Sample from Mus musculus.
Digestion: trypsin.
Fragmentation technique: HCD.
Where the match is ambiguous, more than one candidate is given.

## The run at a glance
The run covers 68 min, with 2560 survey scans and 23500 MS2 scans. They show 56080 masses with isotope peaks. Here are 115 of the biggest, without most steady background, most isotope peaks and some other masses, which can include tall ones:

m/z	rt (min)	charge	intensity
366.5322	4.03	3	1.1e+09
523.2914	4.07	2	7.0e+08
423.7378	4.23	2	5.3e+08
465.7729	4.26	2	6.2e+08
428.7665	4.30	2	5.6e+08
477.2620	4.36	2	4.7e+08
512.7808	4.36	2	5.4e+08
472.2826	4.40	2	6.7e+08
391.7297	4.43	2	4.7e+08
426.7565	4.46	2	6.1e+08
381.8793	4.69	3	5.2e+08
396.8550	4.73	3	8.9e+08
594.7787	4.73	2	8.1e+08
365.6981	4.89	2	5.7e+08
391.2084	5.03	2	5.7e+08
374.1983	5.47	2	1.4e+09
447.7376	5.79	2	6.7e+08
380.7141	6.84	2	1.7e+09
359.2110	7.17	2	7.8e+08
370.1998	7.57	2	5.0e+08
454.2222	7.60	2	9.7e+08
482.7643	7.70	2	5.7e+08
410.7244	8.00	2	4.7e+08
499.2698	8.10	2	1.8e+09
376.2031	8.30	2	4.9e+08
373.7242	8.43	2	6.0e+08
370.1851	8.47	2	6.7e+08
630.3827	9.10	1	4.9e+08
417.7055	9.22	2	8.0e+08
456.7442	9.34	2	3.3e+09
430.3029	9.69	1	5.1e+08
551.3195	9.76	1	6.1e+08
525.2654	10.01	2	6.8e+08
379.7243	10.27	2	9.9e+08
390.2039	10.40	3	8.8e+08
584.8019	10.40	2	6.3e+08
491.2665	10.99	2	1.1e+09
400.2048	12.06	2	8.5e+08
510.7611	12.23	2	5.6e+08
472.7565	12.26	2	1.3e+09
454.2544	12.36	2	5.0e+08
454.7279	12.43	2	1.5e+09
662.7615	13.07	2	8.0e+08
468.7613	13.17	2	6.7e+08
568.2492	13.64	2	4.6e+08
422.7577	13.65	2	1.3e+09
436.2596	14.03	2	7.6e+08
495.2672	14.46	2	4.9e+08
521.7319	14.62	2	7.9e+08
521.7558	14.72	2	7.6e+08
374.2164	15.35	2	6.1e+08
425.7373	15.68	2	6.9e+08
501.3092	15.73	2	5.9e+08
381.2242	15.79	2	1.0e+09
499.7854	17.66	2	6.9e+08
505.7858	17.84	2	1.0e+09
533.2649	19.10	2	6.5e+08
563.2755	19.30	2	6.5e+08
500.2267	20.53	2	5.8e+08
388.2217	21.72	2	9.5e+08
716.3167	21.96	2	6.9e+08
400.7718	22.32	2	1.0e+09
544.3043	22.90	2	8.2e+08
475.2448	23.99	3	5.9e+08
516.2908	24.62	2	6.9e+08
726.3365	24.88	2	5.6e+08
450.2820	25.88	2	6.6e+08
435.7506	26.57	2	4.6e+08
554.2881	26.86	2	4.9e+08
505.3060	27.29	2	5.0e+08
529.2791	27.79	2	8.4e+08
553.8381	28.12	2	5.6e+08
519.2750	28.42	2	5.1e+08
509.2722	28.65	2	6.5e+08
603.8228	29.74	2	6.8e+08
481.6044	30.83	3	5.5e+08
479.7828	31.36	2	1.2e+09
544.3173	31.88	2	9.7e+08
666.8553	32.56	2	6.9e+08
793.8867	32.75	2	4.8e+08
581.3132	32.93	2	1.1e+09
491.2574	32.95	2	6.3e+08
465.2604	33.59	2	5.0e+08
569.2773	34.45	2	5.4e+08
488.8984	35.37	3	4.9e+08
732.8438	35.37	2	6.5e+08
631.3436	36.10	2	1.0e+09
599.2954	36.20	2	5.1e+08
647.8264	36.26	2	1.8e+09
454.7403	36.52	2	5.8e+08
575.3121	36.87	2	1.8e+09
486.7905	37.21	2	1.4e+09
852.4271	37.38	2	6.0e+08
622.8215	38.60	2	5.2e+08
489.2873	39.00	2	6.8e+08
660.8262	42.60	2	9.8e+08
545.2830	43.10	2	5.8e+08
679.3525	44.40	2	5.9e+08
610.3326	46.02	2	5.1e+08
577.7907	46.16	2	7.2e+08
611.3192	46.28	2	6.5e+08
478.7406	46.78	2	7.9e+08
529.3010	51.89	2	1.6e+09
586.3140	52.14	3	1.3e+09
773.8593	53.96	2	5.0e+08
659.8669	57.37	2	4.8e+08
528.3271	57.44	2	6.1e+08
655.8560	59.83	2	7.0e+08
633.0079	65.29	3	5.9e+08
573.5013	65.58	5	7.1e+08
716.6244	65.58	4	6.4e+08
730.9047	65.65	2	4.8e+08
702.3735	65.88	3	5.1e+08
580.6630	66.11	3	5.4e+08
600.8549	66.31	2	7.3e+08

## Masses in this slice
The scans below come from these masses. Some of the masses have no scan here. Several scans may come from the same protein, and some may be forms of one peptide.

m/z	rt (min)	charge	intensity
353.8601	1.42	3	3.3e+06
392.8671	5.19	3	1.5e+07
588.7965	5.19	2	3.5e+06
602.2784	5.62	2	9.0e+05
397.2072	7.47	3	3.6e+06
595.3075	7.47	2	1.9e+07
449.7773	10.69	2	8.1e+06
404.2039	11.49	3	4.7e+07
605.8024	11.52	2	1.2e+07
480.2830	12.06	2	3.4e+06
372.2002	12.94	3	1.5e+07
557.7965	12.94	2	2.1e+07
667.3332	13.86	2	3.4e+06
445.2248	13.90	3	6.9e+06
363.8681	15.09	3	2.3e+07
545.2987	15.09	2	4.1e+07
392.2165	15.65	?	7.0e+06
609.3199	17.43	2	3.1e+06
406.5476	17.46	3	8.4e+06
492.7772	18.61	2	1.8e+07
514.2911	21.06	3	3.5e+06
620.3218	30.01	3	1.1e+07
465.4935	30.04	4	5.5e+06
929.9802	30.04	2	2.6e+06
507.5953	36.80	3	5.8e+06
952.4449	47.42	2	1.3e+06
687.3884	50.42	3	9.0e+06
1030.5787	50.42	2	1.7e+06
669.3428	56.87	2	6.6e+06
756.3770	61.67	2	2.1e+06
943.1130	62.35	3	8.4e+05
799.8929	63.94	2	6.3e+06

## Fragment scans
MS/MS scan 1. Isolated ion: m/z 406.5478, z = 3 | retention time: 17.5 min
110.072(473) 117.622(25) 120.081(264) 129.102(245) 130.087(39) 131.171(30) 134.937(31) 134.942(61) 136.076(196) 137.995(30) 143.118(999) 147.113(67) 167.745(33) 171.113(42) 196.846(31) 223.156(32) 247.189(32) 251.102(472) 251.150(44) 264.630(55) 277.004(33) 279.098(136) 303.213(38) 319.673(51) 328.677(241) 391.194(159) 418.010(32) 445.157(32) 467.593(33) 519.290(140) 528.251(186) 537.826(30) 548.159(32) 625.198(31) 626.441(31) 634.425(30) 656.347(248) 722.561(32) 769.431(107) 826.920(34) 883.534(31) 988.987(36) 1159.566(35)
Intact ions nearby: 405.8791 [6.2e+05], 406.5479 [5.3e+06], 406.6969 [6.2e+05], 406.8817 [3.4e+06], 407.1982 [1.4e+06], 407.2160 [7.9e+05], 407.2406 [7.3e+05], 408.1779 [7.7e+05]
Ranking:
1. GLDYLHSERK [99%]
Assignments: y1 at 147.113, y2 at 303.213, y4 at 519.290, y5 at 656.347, y5++ at 328.677, y6 at 769.431, b2 at 171.113, y1-H2O at 129.102, y1-NH3 at 130.087, y5-H2O++ at 319.673, a2 at 143.118, internal LH-CO at 223.156, internal DY-CO at 251.102, internal LH at 251.150, internal DY at 279.098, H immonium at 110.072, Y immonium at 136.076

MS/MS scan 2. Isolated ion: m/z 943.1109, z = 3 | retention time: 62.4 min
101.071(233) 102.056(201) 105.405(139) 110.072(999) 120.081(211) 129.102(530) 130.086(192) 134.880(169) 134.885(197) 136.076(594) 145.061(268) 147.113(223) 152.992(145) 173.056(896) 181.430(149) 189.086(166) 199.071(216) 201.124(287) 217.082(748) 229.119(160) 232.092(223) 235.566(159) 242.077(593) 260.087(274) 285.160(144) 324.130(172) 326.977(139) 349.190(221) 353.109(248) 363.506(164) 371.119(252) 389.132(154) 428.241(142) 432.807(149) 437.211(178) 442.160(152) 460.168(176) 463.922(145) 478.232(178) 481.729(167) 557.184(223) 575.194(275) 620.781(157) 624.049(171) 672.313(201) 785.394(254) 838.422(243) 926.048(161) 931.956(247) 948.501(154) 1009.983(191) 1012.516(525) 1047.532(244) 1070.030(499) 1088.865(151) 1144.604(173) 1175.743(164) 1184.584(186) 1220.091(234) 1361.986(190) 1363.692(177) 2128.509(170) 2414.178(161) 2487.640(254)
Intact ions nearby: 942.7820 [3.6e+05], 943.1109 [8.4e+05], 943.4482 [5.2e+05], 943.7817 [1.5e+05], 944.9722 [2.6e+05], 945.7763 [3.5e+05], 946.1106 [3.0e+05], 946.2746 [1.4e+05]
Ranking:
1. N(deam)GSEADIDESLYSRQLYVLGHEAMK via the M+1 peak [90%]
Assignments: y1 at 147.113, y3 at 349.190, y4 at 478.232, y6 at 672.313, y7 at 785.394, y9 at 1047.532, y17++ at 1012.516, y18++ at 1070.030, b2 at 173.056, b3 at 260.087, b4 at 389.132, b5 at 460.168, b6 at 575.194, y1-H2O at 129.102, y1-NH3 at 130.086, b3-H2O at 242.077, b4-H2O at 371.119, b5-H2O at 442.160, b6-H2O at 557.184, a2 at 145.061, a3 at 232.092, internal SE-CO at 189.086, internal SE-H2O at 199.071, internal SL at 201.124, internal SE at 217.082, internal DI at 229.119, internal GHE at 324.130, internal LGHE at 437.211, Q immonium at 101.071, E immonium at 102.056, H immonium at 110.072, Y immonium at 136.076

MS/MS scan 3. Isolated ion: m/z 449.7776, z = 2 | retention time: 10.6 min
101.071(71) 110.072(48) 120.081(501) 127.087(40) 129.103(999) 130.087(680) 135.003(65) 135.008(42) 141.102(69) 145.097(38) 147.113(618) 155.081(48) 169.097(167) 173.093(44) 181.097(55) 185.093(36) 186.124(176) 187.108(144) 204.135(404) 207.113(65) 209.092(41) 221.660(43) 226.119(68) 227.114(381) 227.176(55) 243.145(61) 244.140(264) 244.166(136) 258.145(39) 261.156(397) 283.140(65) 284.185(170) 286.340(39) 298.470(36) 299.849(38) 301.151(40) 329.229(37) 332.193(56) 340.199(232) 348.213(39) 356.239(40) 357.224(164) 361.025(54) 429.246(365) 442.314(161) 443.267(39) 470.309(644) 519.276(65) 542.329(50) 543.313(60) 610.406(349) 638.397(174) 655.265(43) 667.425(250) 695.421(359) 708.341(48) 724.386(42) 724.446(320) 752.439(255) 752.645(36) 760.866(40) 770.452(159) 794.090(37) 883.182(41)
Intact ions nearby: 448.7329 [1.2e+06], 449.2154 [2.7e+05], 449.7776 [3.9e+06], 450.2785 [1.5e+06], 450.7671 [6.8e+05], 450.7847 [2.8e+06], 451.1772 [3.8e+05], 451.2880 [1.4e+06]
Ranking:
1. SRILPAGGK [99%]
Assignments: y1 at 147.113, y2 at 204.135, y3 at 261.156, y4 at 332.193, y5 at 429.246, y6 at 542.329, b2 at 244.140, b3 at 357.224, b4 at 470.309, b5++ at 284.185, b6 at 638.397, b7 at 695.421, b7++ at 348.213, b8 at 752.439, y1-H2O at 129.103, y1-NH3 at 130.087, y2-H2O at 186.124, y2-NH3 at 187.108, y3-H2O at 243.145, b2-NH3 at 227.114, b3-NH3 at 340.199, a3 at 329.229, a4 at 442.314, a6 at 610.406, a7 at 667.425, a8 at 724.446, internal PA-CO at 141.102, internal PA at 169.097, internal PAG at 226.119, internal IL at 227.176, internal PAGG at 283.140

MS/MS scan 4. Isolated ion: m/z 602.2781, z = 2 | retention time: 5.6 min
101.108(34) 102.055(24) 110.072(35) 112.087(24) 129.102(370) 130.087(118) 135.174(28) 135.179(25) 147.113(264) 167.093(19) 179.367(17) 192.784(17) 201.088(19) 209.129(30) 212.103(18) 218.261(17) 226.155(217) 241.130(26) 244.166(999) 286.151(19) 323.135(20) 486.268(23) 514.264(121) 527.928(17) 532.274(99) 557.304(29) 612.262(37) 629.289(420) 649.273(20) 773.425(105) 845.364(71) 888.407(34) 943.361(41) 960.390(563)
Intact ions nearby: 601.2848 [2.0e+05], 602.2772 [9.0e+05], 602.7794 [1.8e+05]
Ranking:
1. REVEN(deam)SEDPK [99%]
Assignments: y1 at 147.113, y2 at 244.166, b2 at 286.151, b4 at 514.264, b5 at 629.289, b7 at 845.364, b8 at 960.390, y1-H2O at 129.102, y1-NH3 at 130.087, y2-H2O at 226.155, b5-NH3 at 612.262, b8-NH3 at 943.361, a4 at 486.268, K immonium at 101.108, E immonium at 102.055, R-NH3 immonium at 112.087

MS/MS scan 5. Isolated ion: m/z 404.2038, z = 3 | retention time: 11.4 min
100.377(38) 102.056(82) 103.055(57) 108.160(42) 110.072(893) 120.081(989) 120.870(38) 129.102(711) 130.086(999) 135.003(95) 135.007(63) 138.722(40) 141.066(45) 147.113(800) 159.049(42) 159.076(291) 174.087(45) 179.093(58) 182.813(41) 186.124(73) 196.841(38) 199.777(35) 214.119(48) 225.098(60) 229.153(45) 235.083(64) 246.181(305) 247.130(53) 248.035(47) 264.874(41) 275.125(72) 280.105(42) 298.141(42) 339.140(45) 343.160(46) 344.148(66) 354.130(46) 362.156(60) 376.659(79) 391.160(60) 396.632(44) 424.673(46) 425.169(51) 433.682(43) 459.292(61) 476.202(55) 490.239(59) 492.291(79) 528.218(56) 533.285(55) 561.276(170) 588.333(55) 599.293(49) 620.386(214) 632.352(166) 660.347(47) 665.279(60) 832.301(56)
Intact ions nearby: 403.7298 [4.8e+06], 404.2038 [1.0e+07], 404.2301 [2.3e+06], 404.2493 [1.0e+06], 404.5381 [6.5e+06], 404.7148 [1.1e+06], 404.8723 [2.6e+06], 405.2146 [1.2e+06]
Ranking:
1. NSHHFENVVK [99%]
Assignments: y1 at 147.113, y2 at 246.181, y4 at 459.292, y5 at 588.333, b3 at 339.140, b4 at 476.202, b6++ at 376.659, b7++ at 433.682, y1-H2O at 129.102, y1-NH3 at 130.086, y2-NH3 at 229.153, b7-H2O++ at 424.673, b7-NH3++ at 425.169, a2 at 174.087, internal NV-CO at 186.124, internal NV at 214.119, internal SH at 225.098, internal HH-CO at 247.130, internal HH at 275.125, internal ENV at 343.160, internal SHH-H2O at 344.148, internal SHH at 362.156, internal FEN at 391.160, internal HFEN at 528.218, E immonium at 102.056, H immonium at 110.072, F immonium at 120.081

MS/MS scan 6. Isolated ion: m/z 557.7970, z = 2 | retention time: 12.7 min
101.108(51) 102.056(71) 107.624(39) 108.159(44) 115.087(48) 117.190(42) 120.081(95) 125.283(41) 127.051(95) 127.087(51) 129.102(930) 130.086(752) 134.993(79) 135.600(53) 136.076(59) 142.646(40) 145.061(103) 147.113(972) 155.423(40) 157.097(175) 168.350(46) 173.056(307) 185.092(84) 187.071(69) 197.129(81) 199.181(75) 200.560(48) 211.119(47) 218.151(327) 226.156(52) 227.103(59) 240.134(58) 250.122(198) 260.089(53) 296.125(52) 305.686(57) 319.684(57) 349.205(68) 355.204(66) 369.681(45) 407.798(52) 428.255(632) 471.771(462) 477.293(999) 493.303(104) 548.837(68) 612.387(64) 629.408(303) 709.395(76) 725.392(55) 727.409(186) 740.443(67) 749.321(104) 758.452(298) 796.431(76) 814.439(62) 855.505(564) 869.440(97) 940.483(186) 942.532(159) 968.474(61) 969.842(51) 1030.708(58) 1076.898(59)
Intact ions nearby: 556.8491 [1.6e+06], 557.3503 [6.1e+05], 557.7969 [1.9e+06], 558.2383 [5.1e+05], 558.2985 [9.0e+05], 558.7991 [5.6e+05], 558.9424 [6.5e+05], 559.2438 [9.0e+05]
Ranking:
1. GDSPEARALAK [99%]
Assignments: y1 at 147.113, y2 at 218.151, y6 at 629.408, y7 at 758.452, y8 at 855.505, y8++ at 428.255, y9 at 942.532, y9++ at 471.771, b2 at 173.056, b3 at 260.089, b10 at 968.474, y1-H2O at 129.102, y1-NH3 at 130.086, y6-NH3 at 612.387, y7-H2O at 740.443, a2 at 145.061, a10 at 940.483, internal SP-CO at 157.097, internal SP at 185.092, internal PE at 227.103, K immonium at 101.108, E immonium at 102.056

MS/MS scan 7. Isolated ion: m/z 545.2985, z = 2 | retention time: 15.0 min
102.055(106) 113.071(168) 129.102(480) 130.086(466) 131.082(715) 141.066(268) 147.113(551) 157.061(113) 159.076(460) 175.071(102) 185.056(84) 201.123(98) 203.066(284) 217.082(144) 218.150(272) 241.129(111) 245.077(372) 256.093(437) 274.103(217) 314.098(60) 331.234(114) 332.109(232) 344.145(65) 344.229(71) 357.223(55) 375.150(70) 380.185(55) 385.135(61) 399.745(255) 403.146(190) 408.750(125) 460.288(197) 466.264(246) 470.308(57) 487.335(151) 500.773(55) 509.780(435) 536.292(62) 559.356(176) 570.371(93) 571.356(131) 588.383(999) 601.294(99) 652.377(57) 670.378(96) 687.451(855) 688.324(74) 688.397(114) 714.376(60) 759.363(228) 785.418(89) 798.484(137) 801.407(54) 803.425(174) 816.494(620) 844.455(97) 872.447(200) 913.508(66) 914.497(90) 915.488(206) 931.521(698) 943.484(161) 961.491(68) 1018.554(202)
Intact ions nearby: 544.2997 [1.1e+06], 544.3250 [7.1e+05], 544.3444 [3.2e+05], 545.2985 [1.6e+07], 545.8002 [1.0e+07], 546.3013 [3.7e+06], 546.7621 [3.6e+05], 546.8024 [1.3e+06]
Ranking:
1. ASDEVTRLAK [99%]
Assignments: y1 at 147.113, y2 at 218.150, y3 at 331.234, y4 at 487.335, y5 at 588.383, y6 at 687.451, y6++ at 344.229, y7 at 816.494, y7++ at 408.750, y8 at 931.521, y8++ at 466.264, y9 at 1018.554, y9++ at 509.780, b2 at 159.076, b3 at 274.103, b4 at 403.146, b7 at 759.363, b7++ at 380.185, b8 at 872.447, b9 at 943.484, y1-H2O at 129.102, y1-NH3 at 130.086, y2-NH3 at 201.123, y4-NH3 at 470.308, y5-H2O at 570.371, y5-NH3 at 571.356, y7-H2O at 798.484, y7-H2O++ at 399.745, y8-H2O at 913.508, y8-NH3 at 914.497, y9-H2O++ at 500.773, b2-H2O at 141.066, b3-H2O at 256.093, b4-H2O at 385.135, a2 at 131.082, a4 at 375.150, a8 at 844.455, a9 at 915.488, precursor-H2O++ at 536.292, internal SD-CO at 175.071, internal SD-H2O at 185.056, internal SD at 203.066, internal DE-CO at 217.082, internal DE at 245.077, internal SDE-H2O at 314.098, internal SDE at 332.109, internal DEV at 344.145, internal VTR at 357.223, E immonium at 102.055

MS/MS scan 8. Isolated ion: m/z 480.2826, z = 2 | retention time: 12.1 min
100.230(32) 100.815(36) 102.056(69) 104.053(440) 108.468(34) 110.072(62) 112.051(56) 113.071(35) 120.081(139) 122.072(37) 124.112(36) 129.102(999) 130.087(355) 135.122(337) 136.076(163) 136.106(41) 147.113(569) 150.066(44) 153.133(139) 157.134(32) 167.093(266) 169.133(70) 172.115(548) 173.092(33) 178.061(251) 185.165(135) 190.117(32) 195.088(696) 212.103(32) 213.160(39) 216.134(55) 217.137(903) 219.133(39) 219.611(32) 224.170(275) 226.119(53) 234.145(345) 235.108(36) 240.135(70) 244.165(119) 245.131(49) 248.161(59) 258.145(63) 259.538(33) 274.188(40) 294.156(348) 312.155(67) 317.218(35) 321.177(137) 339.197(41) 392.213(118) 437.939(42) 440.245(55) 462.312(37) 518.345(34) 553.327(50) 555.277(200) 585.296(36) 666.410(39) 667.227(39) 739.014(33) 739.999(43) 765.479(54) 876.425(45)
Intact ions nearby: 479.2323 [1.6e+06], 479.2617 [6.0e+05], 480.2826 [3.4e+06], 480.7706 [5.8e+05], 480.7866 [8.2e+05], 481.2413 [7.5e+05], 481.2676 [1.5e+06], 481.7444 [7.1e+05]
Ranking:
1. GHVILTDAK(+6) [99%]
Assignments: y1 at 153.133, y2 at 224.170, y3 at 339.197, y4 at 440.245, y5 at 553.327, y6 at 666.410, y7 at 765.479, b2 at 195.088, b3 at 294.156, y1-H2O at 135.122, y1-NH3 at 136.106, a2 at 167.093, H immonium at 110.072

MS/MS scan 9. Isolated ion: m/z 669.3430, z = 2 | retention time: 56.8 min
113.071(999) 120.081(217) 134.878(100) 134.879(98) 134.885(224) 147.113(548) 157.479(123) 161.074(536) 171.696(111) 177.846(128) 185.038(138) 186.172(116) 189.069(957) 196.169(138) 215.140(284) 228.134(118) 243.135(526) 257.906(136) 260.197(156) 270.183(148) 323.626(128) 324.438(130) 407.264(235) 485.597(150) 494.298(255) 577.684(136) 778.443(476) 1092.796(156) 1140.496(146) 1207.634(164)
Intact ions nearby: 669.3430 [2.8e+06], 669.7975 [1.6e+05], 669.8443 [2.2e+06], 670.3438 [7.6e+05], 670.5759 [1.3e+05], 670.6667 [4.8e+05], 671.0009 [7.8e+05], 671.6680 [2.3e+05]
Ranking:
1. GMLEEGNLSFLK [99%]
Assignments: y1 at 147.113, y2 at 260.197, y3 at 407.264, y4 at 494.298, y7 at 778.443, b2 at 189.069, a2 at 161.074, internal LE-CO at 215.140, internal NL at 228.134, internal LE at 243.135, F immonium at 120.081

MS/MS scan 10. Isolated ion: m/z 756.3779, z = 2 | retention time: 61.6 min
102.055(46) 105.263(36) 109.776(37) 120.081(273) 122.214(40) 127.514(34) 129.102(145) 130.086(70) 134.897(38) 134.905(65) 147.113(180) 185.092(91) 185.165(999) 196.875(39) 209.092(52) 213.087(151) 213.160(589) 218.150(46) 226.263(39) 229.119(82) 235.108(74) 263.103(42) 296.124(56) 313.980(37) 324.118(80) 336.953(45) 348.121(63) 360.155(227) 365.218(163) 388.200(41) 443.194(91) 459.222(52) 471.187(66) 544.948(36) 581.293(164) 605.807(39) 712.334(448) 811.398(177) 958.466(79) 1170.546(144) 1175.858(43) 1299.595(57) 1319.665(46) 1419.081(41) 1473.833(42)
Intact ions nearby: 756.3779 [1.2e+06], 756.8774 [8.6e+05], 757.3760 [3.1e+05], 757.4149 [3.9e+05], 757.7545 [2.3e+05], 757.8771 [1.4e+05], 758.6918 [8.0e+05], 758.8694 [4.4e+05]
Ranking:
1. LVEPDFVMTDFAK [99%]
Assignments: y1 at 147.113, y2 at 218.150, y3 at 365.218, y5 at 581.293, y6 at 712.334, y7 at 811.398, y8 at 958.466, y10 at 1170.546, y11 at 1299.595, b2 at 213.160, y1-H2O at 129.102, y1-NH3 at 130.086, a2 at 185.165, internal PD-CO at 185.092, internal PD at 213.087, internal VE at 229.119, internal DF-CO at 235.108, internal DF at 263.103, internal MTD at 348.121, internal PDF at 360.155, internal PDFV at 459.222, E immonium at 102.055, F immonium at 120.081

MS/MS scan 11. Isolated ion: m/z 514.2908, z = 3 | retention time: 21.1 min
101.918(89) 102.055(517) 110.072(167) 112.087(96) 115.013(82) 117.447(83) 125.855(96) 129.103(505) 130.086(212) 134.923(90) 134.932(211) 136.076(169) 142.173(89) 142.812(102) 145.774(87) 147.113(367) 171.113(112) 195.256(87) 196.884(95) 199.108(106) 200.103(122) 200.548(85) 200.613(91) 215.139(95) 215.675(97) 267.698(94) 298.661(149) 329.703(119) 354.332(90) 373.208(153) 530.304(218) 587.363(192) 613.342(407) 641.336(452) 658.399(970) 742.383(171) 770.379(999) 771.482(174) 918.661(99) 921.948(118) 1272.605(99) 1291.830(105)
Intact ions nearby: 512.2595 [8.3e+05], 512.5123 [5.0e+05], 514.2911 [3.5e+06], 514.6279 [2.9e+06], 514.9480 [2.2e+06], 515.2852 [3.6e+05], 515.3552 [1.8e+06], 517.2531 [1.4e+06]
Ranking:
1. LDRANAEIAQVRGK [90%]
Assignments: y1 at 147.113, y5 at 587.363, y6 at 658.399, y6++ at 329.703, y7 at 771.482, b6 at 641.336, b7 at 770.379, y1-H2O at 129.103, y1-NH3 at 130.086, a6 at 613.342, a7 at 742.383, internal AQ at 200.103, E immonium at 102.055, R-NH3 immonium at 112.087

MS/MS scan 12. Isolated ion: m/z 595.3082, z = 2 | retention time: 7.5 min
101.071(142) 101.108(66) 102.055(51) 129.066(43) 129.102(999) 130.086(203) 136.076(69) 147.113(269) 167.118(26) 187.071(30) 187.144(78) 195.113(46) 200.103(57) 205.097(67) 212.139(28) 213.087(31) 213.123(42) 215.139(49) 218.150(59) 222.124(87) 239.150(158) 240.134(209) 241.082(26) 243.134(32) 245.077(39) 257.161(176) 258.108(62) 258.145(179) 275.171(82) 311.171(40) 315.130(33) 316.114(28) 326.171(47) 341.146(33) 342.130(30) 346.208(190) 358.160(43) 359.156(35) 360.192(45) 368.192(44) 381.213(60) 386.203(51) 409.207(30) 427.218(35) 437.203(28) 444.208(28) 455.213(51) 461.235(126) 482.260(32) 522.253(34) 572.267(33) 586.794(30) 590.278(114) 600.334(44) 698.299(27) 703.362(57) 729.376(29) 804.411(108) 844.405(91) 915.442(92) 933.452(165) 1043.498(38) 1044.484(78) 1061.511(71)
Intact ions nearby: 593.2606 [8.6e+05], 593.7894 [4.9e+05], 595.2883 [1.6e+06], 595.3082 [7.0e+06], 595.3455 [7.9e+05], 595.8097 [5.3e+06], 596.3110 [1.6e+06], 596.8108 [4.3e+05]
Ranking:
1. KQETIEDAQK [99%]
Assignments: y1 at 147.113, y2 at 275.171, y3 at 346.208, y4 at 461.235, y5 at 590.278, y6 at 703.362, y7 at 804.411, y8 at 933.452, y9 at 1061.511, b2 at 257.161, b3 at 386.203, b5 at 600.334, b6 at 729.376, b7 at 844.405, b8 at 915.442, b9 at 1043.498, b9++ at 522.253, y1-H2O at 129.102, y1-NH3 at 130.086, y2-NH3 at 258.145, y4-NH3 at 444.208, y5-H2O at 572.267, y9-NH3 at 1044.484, b2-H2O at 239.150, b2-NH3 at 240.134, b3-H2O at 368.192, a1 at 101.108, precursor-NH3++ at 586.794, internal DA at 187.071, internal TI-CO at 187.144, internal AQ at 200.103, internal TI at 215.139, internal IE at 243.134, internal ED at 245.077, internal QE at 258.108, internal DAQ at 315.130, internal EDA at 316.114, internal QET-H2O at 341.146, internal IED at 358.160, internal QET at 359.156, Q immonium at 101.071, E immonium at 102.055

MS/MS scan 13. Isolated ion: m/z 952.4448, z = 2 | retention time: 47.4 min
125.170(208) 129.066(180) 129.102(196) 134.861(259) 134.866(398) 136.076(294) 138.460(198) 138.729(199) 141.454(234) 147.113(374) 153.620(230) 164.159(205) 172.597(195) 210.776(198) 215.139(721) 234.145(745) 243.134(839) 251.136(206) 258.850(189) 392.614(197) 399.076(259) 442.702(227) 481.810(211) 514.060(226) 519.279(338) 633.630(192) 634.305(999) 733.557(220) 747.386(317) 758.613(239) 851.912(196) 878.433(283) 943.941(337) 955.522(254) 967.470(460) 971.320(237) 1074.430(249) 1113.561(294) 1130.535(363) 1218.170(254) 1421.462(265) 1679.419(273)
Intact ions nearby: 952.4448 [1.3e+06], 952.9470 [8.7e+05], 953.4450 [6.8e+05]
Ranking:
1. LEEDTSVYGYLN(deam)GEVSK [99%]
Assignments: y1 at 147.113, y2 at 234.145, y5 at 519.279, y6 at 634.305, y7 at 747.386, y9 at 967.470, y10 at 1130.535, b2 at 243.134, y1-H2O at 129.102, a2 at 215.139, Y immonium at 136.076

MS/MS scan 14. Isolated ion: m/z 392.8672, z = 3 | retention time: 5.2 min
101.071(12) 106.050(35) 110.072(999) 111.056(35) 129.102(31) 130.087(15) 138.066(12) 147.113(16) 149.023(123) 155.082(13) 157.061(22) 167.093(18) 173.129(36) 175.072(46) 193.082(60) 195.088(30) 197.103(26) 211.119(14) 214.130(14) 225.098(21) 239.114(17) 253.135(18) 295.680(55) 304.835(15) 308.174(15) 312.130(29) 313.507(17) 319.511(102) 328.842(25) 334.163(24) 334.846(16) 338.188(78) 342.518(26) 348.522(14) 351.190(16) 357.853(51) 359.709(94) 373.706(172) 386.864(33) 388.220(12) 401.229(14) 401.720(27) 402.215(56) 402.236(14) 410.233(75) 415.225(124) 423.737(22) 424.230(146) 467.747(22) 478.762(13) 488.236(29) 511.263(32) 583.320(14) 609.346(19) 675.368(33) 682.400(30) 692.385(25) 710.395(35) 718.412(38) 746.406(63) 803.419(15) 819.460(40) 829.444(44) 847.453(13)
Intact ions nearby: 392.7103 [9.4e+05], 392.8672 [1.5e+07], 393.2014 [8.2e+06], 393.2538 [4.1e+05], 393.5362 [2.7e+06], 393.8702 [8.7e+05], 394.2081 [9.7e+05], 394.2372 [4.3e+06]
Ranking:
1. HGRPGIGATHSS [99%]
Assignments: y1 at 106.050, y2 at 193.082, b2 at 195.088, b3 at 351.190, b5++ at 253.135, b7 at 675.368, b7++ at 338.188, b8 at 746.406, b8++ at 373.706, b9 at 847.453, b9++ at 424.230, y2-H2O at 175.072, y3-H2O at 312.130, y11-H2O++ at 511.263, b3-NH3 at 334.163, b5-NH3 at 488.236, b9-H2O at 829.444, b9-H2O++ at 415.225, a2 at 167.093, a8 at 718.412, a9 at 819.460, precursor-H2O+++ at 386.864, internal PG at 155.082, internal HS-CO at 197.103, internal TH-CO at 211.119, internal GR at 214.130, internal HS at 225.098, internal TH at 239.114, H immonium at 110.072

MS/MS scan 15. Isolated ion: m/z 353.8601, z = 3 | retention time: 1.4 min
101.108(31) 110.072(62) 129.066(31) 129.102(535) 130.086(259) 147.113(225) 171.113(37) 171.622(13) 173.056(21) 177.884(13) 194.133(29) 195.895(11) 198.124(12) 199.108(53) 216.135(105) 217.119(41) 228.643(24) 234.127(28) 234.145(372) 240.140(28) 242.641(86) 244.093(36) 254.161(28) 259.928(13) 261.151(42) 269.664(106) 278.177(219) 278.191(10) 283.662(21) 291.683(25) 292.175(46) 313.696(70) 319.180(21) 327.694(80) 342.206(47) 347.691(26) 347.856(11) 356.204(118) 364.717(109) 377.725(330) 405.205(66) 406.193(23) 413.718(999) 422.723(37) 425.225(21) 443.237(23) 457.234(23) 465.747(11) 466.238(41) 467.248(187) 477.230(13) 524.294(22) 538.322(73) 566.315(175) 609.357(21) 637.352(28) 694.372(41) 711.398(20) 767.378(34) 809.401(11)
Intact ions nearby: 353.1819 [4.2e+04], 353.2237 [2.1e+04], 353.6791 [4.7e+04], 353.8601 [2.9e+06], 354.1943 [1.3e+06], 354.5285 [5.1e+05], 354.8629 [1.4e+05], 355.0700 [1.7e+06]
Ranking: unknown

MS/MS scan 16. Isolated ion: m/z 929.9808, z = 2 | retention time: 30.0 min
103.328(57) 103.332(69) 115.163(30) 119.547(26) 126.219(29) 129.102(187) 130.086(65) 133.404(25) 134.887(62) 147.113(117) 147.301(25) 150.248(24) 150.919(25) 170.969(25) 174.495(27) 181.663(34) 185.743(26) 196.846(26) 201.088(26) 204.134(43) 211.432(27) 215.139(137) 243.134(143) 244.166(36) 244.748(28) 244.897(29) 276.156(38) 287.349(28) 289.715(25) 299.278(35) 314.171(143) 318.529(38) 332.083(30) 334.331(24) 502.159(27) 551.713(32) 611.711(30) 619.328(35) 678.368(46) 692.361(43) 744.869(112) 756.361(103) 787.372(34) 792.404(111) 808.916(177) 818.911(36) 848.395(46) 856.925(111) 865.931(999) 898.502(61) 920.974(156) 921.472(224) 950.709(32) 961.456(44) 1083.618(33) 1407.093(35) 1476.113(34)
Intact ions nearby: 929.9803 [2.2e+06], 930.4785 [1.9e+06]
Ranking:
1. LEALSVREAREEAEEK [90%]
Assignments: y1 at 147.113, y2 at 276.156, y8 at 961.456, y14++ at 808.916, b2 at 243.134, b3 at 314.171, b8 at 898.502, b12++ at 692.361, b14++ at 792.404, b15++ at 856.925, y1-H2O at 129.102, y1-NH3 at 130.086, b11-NH3++ at 619.328, a2 at 215.139, precursor-H2O++ at 920.974, precursor-NH3++ at 921.472

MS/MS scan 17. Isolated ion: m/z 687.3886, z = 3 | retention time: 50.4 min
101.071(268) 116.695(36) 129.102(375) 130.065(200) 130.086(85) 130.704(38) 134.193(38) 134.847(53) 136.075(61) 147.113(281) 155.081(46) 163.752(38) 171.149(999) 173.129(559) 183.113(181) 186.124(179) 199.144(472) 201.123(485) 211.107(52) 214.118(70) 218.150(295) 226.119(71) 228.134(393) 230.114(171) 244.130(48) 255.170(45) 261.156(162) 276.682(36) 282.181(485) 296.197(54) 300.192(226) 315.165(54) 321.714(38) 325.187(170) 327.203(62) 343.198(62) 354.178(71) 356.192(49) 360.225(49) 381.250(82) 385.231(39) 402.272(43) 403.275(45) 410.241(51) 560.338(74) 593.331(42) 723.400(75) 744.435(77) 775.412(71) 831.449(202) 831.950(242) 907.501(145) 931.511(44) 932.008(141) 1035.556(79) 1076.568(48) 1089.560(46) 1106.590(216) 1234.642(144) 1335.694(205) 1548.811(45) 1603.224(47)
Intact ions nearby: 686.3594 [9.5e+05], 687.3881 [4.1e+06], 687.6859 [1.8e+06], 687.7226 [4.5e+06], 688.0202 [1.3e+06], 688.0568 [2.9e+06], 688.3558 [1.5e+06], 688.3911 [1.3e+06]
Ranking:
1. VVTVLNVTQAQYARDALAK [99%]
Assignments: y1 at 147.113, y2 at 218.150, y4 at 402.272, y7 at 744.435, y8 at 907.501, y9 at 1035.556, y10 at 1106.590, y11 at 1234.642, y12 at 1335.694, y14 at 1548.811, y15++ at 831.449, y17++ at 931.511, b2 at 199.144, b3 at 300.192, y1-H2O at 129.102, y1-NH3 at 130.086, y2-NH3 at 201.123, y10-NH3 at 1089.560, b3-H2O at 282.181, b4-H2O at 381.250, a2 at 171.149, internal NV-CO at 186.124, internal NV at 214.118, internal LN at 228.134, internal TQ at 230.114, internal NVT at 315.165, internal VLN at 327.203, Q immonium at 101.071, Y immonium at 136.075, y15++ iso1 at 831.950

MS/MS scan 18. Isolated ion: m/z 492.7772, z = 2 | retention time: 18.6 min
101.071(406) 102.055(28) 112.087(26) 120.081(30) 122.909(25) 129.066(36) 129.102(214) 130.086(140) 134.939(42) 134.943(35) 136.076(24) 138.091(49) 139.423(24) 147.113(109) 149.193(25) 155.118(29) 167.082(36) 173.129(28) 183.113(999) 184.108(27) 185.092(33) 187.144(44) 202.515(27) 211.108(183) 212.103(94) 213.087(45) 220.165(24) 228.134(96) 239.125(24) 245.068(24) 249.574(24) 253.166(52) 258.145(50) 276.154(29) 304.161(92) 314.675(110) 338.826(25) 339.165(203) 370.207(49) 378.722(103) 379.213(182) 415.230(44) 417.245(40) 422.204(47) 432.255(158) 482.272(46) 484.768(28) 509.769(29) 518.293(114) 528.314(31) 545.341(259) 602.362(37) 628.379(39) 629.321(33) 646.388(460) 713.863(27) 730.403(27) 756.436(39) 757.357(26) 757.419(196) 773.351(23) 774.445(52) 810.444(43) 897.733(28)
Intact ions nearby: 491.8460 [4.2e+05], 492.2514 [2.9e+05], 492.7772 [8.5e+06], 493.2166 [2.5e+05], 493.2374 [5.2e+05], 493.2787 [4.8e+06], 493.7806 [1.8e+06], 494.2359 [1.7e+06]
Ranking:
1. (pyro)-QVQTLREK [99%]
Assignments: y1 at 147.113, y2 at 276.154, y3 at 432.255, y4 at 545.341, y5 at 646.388, y6 at 774.445, b2 at 211.108, b3 at 339.165, y1-H2O at 129.102, y1-NH3 at 130.086, y2-H2O at 258.145, y3-NH3 at 415.230, y4-NH3 at 528.314, y5-H2O at 628.379, y6-H2O at 756.436, y6-NH3 at 757.419, y6-H2O++ at 378.722, y6-NH3++ at 379.213, b4-H2O at 422.204, a2 at 183.113, internal VQ at 228.134, Q immonium at 101.071, E immonium at 102.055, R-NH3 immonium at 112.087

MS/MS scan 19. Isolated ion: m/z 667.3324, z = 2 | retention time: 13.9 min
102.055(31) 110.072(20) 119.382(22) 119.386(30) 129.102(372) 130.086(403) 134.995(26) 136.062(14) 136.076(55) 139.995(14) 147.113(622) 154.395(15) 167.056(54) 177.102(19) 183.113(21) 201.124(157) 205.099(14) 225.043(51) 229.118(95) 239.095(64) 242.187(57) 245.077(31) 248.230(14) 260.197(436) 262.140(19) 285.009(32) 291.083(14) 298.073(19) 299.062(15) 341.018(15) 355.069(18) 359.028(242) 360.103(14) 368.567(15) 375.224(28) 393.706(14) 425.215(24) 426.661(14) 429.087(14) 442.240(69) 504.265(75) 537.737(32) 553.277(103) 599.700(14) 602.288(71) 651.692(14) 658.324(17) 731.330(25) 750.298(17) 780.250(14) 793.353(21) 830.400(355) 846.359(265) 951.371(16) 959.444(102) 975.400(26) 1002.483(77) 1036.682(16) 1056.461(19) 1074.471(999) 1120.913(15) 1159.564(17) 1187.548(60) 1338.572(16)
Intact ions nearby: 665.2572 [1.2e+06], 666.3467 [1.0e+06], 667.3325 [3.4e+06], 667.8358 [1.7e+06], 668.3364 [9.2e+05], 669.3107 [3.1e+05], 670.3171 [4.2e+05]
Ranking:
1. VEGRVSSDEDLK [99%]
Assignments: y1 at 147.113, y2 at 260.197, y3 at 375.224, y4 at 504.265, y7 at 793.353, y10++ at 553.277, b2 at 229.118, b4 at 442.240, b8 at 830.400, b9 at 959.444, b10 at 1074.471, b10++ at 537.737, b11 at 1187.548, y1-H2O at 129.102, y1-NH3 at 130.086, y2-H2O at 242.187, b4-NH3 at 425.215, b10-H2O at 1056.461, a2 at 201.124, a11 at 1159.564, precursor-H2O++ at 658.324, internal DE at 245.077, internal DED at 360.103, E immonium at 102.055

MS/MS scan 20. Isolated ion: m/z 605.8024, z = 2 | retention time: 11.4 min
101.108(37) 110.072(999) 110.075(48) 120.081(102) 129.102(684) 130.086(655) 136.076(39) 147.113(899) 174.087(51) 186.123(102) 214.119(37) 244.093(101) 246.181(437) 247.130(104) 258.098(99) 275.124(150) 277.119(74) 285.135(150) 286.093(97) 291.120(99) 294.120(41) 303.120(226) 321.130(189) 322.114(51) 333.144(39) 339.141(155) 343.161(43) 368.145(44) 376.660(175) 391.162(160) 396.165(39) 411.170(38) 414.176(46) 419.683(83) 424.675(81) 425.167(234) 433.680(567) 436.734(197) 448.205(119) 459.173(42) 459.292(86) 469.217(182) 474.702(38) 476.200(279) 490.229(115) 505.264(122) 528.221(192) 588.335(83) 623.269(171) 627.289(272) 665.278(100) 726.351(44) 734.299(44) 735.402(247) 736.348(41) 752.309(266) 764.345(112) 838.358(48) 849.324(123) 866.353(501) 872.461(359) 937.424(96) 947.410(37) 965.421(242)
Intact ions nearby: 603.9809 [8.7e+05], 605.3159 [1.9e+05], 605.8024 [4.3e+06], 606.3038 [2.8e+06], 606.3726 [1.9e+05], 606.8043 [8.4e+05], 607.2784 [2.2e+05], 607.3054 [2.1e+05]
Same neutral mass as scan 5, at another charge and at about the same time. Shared peaks include that scan's b3, b4, b6++, b7++, y1, y2, y4 and y5.
Ranking:
1. NSHHFENVVK [99%]
Assignments: y1 at 147.113, y2 at 246.181, y4 at 459.292, y5 at 588.335, y6 at 735.402, y7 at 872.461, y7++ at 436.734, y8++ at 505.264, b3 at 339.141, b4 at 476.200, b5 at 623.269, b6 at 752.309, b6++ at 376.660, b7 at 866.353, b7++ at 433.680, b8 at 965.421, y1-H2O at 129.102, y1-NH3 at 130.086, b3-H2O at 321.130, b3-NH3 at 322.114, b4-NH3 at 459.173, b6-H2O at 734.299, b6-NH3++ at 368.145, b7-NH3 at 849.324, b7-H2O++ at 424.675, b7-NH3++ at 425.167, b8-H2O at 947.410, b8-NH3++ at 474.702, a2 at 174.087, a4 at 448.205, a7 at 838.358, a8 at 937.424, internal NV-CO at 186.123, internal NV at 214.119, internal EN at 244.093, internal HH-CO at 247.130, internal HH at 275.124, internal FE at 277.119, internal HF at 285.135, internal ENV at 343.161, internal FEN at 391.162, internal HFE-H2O at 396.165, internal HFE at 414.176, internal FENV at 490.229, internal HFEN at 528.221, K immonium at 101.108, H immonium at 110.072, F immonium at 120.081

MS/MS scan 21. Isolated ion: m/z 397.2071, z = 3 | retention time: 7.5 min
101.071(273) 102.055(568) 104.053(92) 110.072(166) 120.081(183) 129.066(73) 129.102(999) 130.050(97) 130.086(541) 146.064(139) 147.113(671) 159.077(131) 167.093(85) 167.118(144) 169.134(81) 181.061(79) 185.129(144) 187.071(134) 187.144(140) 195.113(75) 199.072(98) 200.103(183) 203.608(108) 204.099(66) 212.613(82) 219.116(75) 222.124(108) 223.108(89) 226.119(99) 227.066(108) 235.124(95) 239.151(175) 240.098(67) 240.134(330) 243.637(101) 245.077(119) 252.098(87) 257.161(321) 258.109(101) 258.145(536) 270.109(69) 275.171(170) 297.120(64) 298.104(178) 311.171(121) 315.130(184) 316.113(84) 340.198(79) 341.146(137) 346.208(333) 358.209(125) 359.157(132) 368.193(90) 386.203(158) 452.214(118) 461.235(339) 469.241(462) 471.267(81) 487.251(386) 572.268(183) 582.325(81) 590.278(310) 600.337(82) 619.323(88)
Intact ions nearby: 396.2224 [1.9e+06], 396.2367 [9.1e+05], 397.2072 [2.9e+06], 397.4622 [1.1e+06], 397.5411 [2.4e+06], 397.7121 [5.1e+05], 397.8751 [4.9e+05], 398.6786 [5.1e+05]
The same neutral mass as scan 12, in a different charge state and at about the same time. The peaks in common include scan 12's b2, b3, b5, y1, y2, y3, y4 and y5.
Ranking:
1. KQETIEDAQK [99%]
Assignments: y1 at 147.113, y2 at 275.171, y3 at 346.208, y4 at 461.235, y5 at 590.278, b2 at 257.161, b3 at 386.203, b4 at 487.251, b5 at 600.337, y1-H2O at 129.102, y1-NH3 at 130.086, y2-NH3 at 258.145, y5-H2O at 572.268, b2-H2O at 239.151, b2-NH3 at 240.134, b2-H2O++ at 120.081, b3-H2O at 368.193, b4-H2O at 469.241, b4-H2O++ at 235.124, b5-H2O at 582.325, a3 at 358.209, internal DA-CO at 159.077, internal DA at 187.071, internal AQ at 200.103, internal ED-H2O at 227.066, internal QE-H2O at 240.098, internal ED at 245.077, internal QE at 258.109, internal EDA-H2O at 298.104, internal DAQ at 315.130, internal EDA at 316.113, internal QET-H2O at 341.146, internal QET at 359.157, Q immonium at 101.071, E immonium at 102.055

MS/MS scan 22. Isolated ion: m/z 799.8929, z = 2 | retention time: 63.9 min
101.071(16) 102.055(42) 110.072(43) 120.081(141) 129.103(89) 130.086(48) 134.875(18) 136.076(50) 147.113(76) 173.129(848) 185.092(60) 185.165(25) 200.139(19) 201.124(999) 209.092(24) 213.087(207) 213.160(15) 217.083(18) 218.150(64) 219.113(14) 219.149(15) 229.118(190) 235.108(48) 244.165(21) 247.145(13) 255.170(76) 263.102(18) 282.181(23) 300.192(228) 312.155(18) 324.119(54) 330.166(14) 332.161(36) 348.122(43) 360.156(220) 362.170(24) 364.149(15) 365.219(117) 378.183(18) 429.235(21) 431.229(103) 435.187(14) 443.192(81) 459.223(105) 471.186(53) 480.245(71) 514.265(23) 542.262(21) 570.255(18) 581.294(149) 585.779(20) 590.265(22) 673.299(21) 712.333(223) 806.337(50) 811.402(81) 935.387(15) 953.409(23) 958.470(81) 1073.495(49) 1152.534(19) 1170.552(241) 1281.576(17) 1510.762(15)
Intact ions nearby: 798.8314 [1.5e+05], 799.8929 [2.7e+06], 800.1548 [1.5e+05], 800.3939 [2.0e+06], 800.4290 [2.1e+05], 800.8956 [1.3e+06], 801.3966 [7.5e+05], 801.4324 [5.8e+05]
Compared with scan 10, the neutral mass is about 87.03 Da heavier. Recurring here: that scan's y1, y2, y3, y5, y6, y7, y8 and y10. Shifted by that mass: scan 10's b2 to 300.192 (b3 here).
Ranking:
1. SLVEPDFVMTDFAK [99%]
Assignments: y1 at 147.113, y2 at 218.150, y3 at 365.219, y4 at 480.245, y5 at 581.294, y6 at 712.333, y7 at 811.402, y8 at 958.470, y9 at 1073.495, y10 at 1170.552, y10++ at 585.779, b2 at 201.124, b3 at 300.192, b4 at 429.235, y1-H2O at 129.103, y1-NH3 at 130.086, y2-H2O at 200.139, y10-H2O at 1152.534, y11-H2O at 1281.576, b3-H2O at 282.181, a2 at 173.129, internal PD-CO at 185.092, internal LV-CO at 185.165, internal PD at 213.087, internal LV at 213.160, internal TD at 217.083, internal FA at 219.113, internal FV-CO at 219.149, internal VE at 229.118, internal DF-CO at 235.108, internal FV at 247.145, internal DF at 263.102, internal VMT at 332.161, internal MTD at 348.122, internal PDF at 360.156, internal DFV at 362.170, internal TDF at 364.149, internal FVM at 378.183, internal TDFA at 435.187, internal PDFV at 459.223, internal PDFVM at 590.265, E immonium at 102.055, F immonium at 120.081

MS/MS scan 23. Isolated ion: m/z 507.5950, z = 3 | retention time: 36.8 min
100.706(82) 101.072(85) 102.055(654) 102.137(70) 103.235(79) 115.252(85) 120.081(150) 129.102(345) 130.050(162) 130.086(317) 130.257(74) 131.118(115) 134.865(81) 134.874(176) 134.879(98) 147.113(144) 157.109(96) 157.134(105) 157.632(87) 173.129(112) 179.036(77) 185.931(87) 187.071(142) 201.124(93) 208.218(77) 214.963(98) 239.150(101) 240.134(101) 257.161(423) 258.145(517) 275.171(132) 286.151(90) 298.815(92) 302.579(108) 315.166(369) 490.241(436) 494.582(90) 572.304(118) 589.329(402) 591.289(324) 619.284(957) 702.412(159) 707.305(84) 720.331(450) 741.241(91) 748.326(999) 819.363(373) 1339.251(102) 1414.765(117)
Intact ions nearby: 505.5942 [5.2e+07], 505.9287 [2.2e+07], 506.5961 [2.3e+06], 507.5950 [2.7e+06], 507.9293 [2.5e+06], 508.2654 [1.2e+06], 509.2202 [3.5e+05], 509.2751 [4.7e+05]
Ranking:
1. REFGEEALNSLQK [99%]
Assignments: y1 at 147.113, y2 at 275.171, y5 at 589.329, y6 at 702.412, b2 at 286.151, b4 at 490.241, b5 at 619.284, b6 at 748.326, b7 at 819.363, y1-H2O at 129.102, y1-NH3 at 130.086, y2-H2O at 257.161, y2-NH3 at 258.145, y5-NH3 at 572.304, a5 at 591.289, a6 at 720.331, internal SL-CO at 173.129, internal GE at 187.071, internal SL at 201.124, internal LNS at 315.166, Q immonium at 101.072, E immonium at 102.055, F immonium at 120.081

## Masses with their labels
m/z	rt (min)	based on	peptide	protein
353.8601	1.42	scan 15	unknown	-
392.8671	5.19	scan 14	HGRPGIGATHSS	Rps15
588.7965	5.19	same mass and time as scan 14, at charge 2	HGRPGIGATHSS	Rps15
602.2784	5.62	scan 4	REVEN(deam)SEDPK	Vcl
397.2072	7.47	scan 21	KQETIEDAQK	Casp8
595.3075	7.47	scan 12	KQETIEDAQK	Casp8
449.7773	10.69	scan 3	SRILPAGGK	Niban1
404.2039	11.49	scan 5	NSHHFENVVK	Ggh
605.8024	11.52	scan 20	NSHHFENVVK	Ggh
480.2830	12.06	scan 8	GHVILTDAK(+6)	Myo1a
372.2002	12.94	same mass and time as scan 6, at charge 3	GDSPEARALAK	Vcl
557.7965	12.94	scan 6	GDSPEARALAK	Vcl
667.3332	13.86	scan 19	VEGRVSSDEDLK	Snx5
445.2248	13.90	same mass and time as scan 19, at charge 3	VEGRVSSDEDLK	Snx5
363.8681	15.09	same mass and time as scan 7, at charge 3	ASDEVTRLAK	Vcl
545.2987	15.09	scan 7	ASDEVTRLAK	Vcl
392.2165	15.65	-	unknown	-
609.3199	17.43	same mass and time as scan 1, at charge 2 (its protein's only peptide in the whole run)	GLDYLHSERK	Stk25 (rests on one peptide)
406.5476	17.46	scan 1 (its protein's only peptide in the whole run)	GLDYLHSERK	Stk25 (rests on one peptide)
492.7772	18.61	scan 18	(pyro)-QVQTLREK	Myo1a
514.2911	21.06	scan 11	LDRANAEIAQVRGK	Tacc2
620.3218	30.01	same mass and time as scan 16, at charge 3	LEALSVREAREEAEEK	Ranbp1
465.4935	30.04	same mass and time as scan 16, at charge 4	LEALSVREAREEAEEK	Ranbp1
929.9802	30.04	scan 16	LEALSVREAREEAEEK	Ranbp1
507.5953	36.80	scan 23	REFGEEALNSLQK	Nudt9
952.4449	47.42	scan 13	LEEDTSVYGYLN(deam)GEVSK	Myo1a
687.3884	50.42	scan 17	VVTVLNVTQAQYARDALAK	Myo1a
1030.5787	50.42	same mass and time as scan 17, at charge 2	VVTVLNVTQAQYARDALAK	Myo1a
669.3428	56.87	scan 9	GMLEEGNLSFLK	Casp8
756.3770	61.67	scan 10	LVEPDFVMTDFAK	Uba1
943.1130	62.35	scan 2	N(deam)GSEADIDESLYSRQLYVLGHEAMK via the M+1 peak	Uba1
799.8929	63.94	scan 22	SLVEPDFVMTDFAK	Uba1

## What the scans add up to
- Scans 2, 10 and 22: 3 peptides of Ubiquitin-like modifier-activating enzyme 1 (Uba1, Q02053). These scans cover residues 44-68 and 309-322 of its 1058 residues.
- Scans 4, 6 and 7: 3 peptides of Vinculin (Vcl, Q64727). These scans cover residues 454-464, 769-778 and 957-966 of its 1066 residues.
- Scans 8, 13, 17 and 18: 4 peptides of Unconventional myosin-Ia (Myo1a, O88329). These scans cover residues 218-234, 329-347, 840-847 and 919-927 of its 1043 residues.
- Scans 9, 12 and 21: 2 peptides of Caspase-8 (Casp8, O89110). These scans cover residues 34-43 and 52-63 of its 480 residues.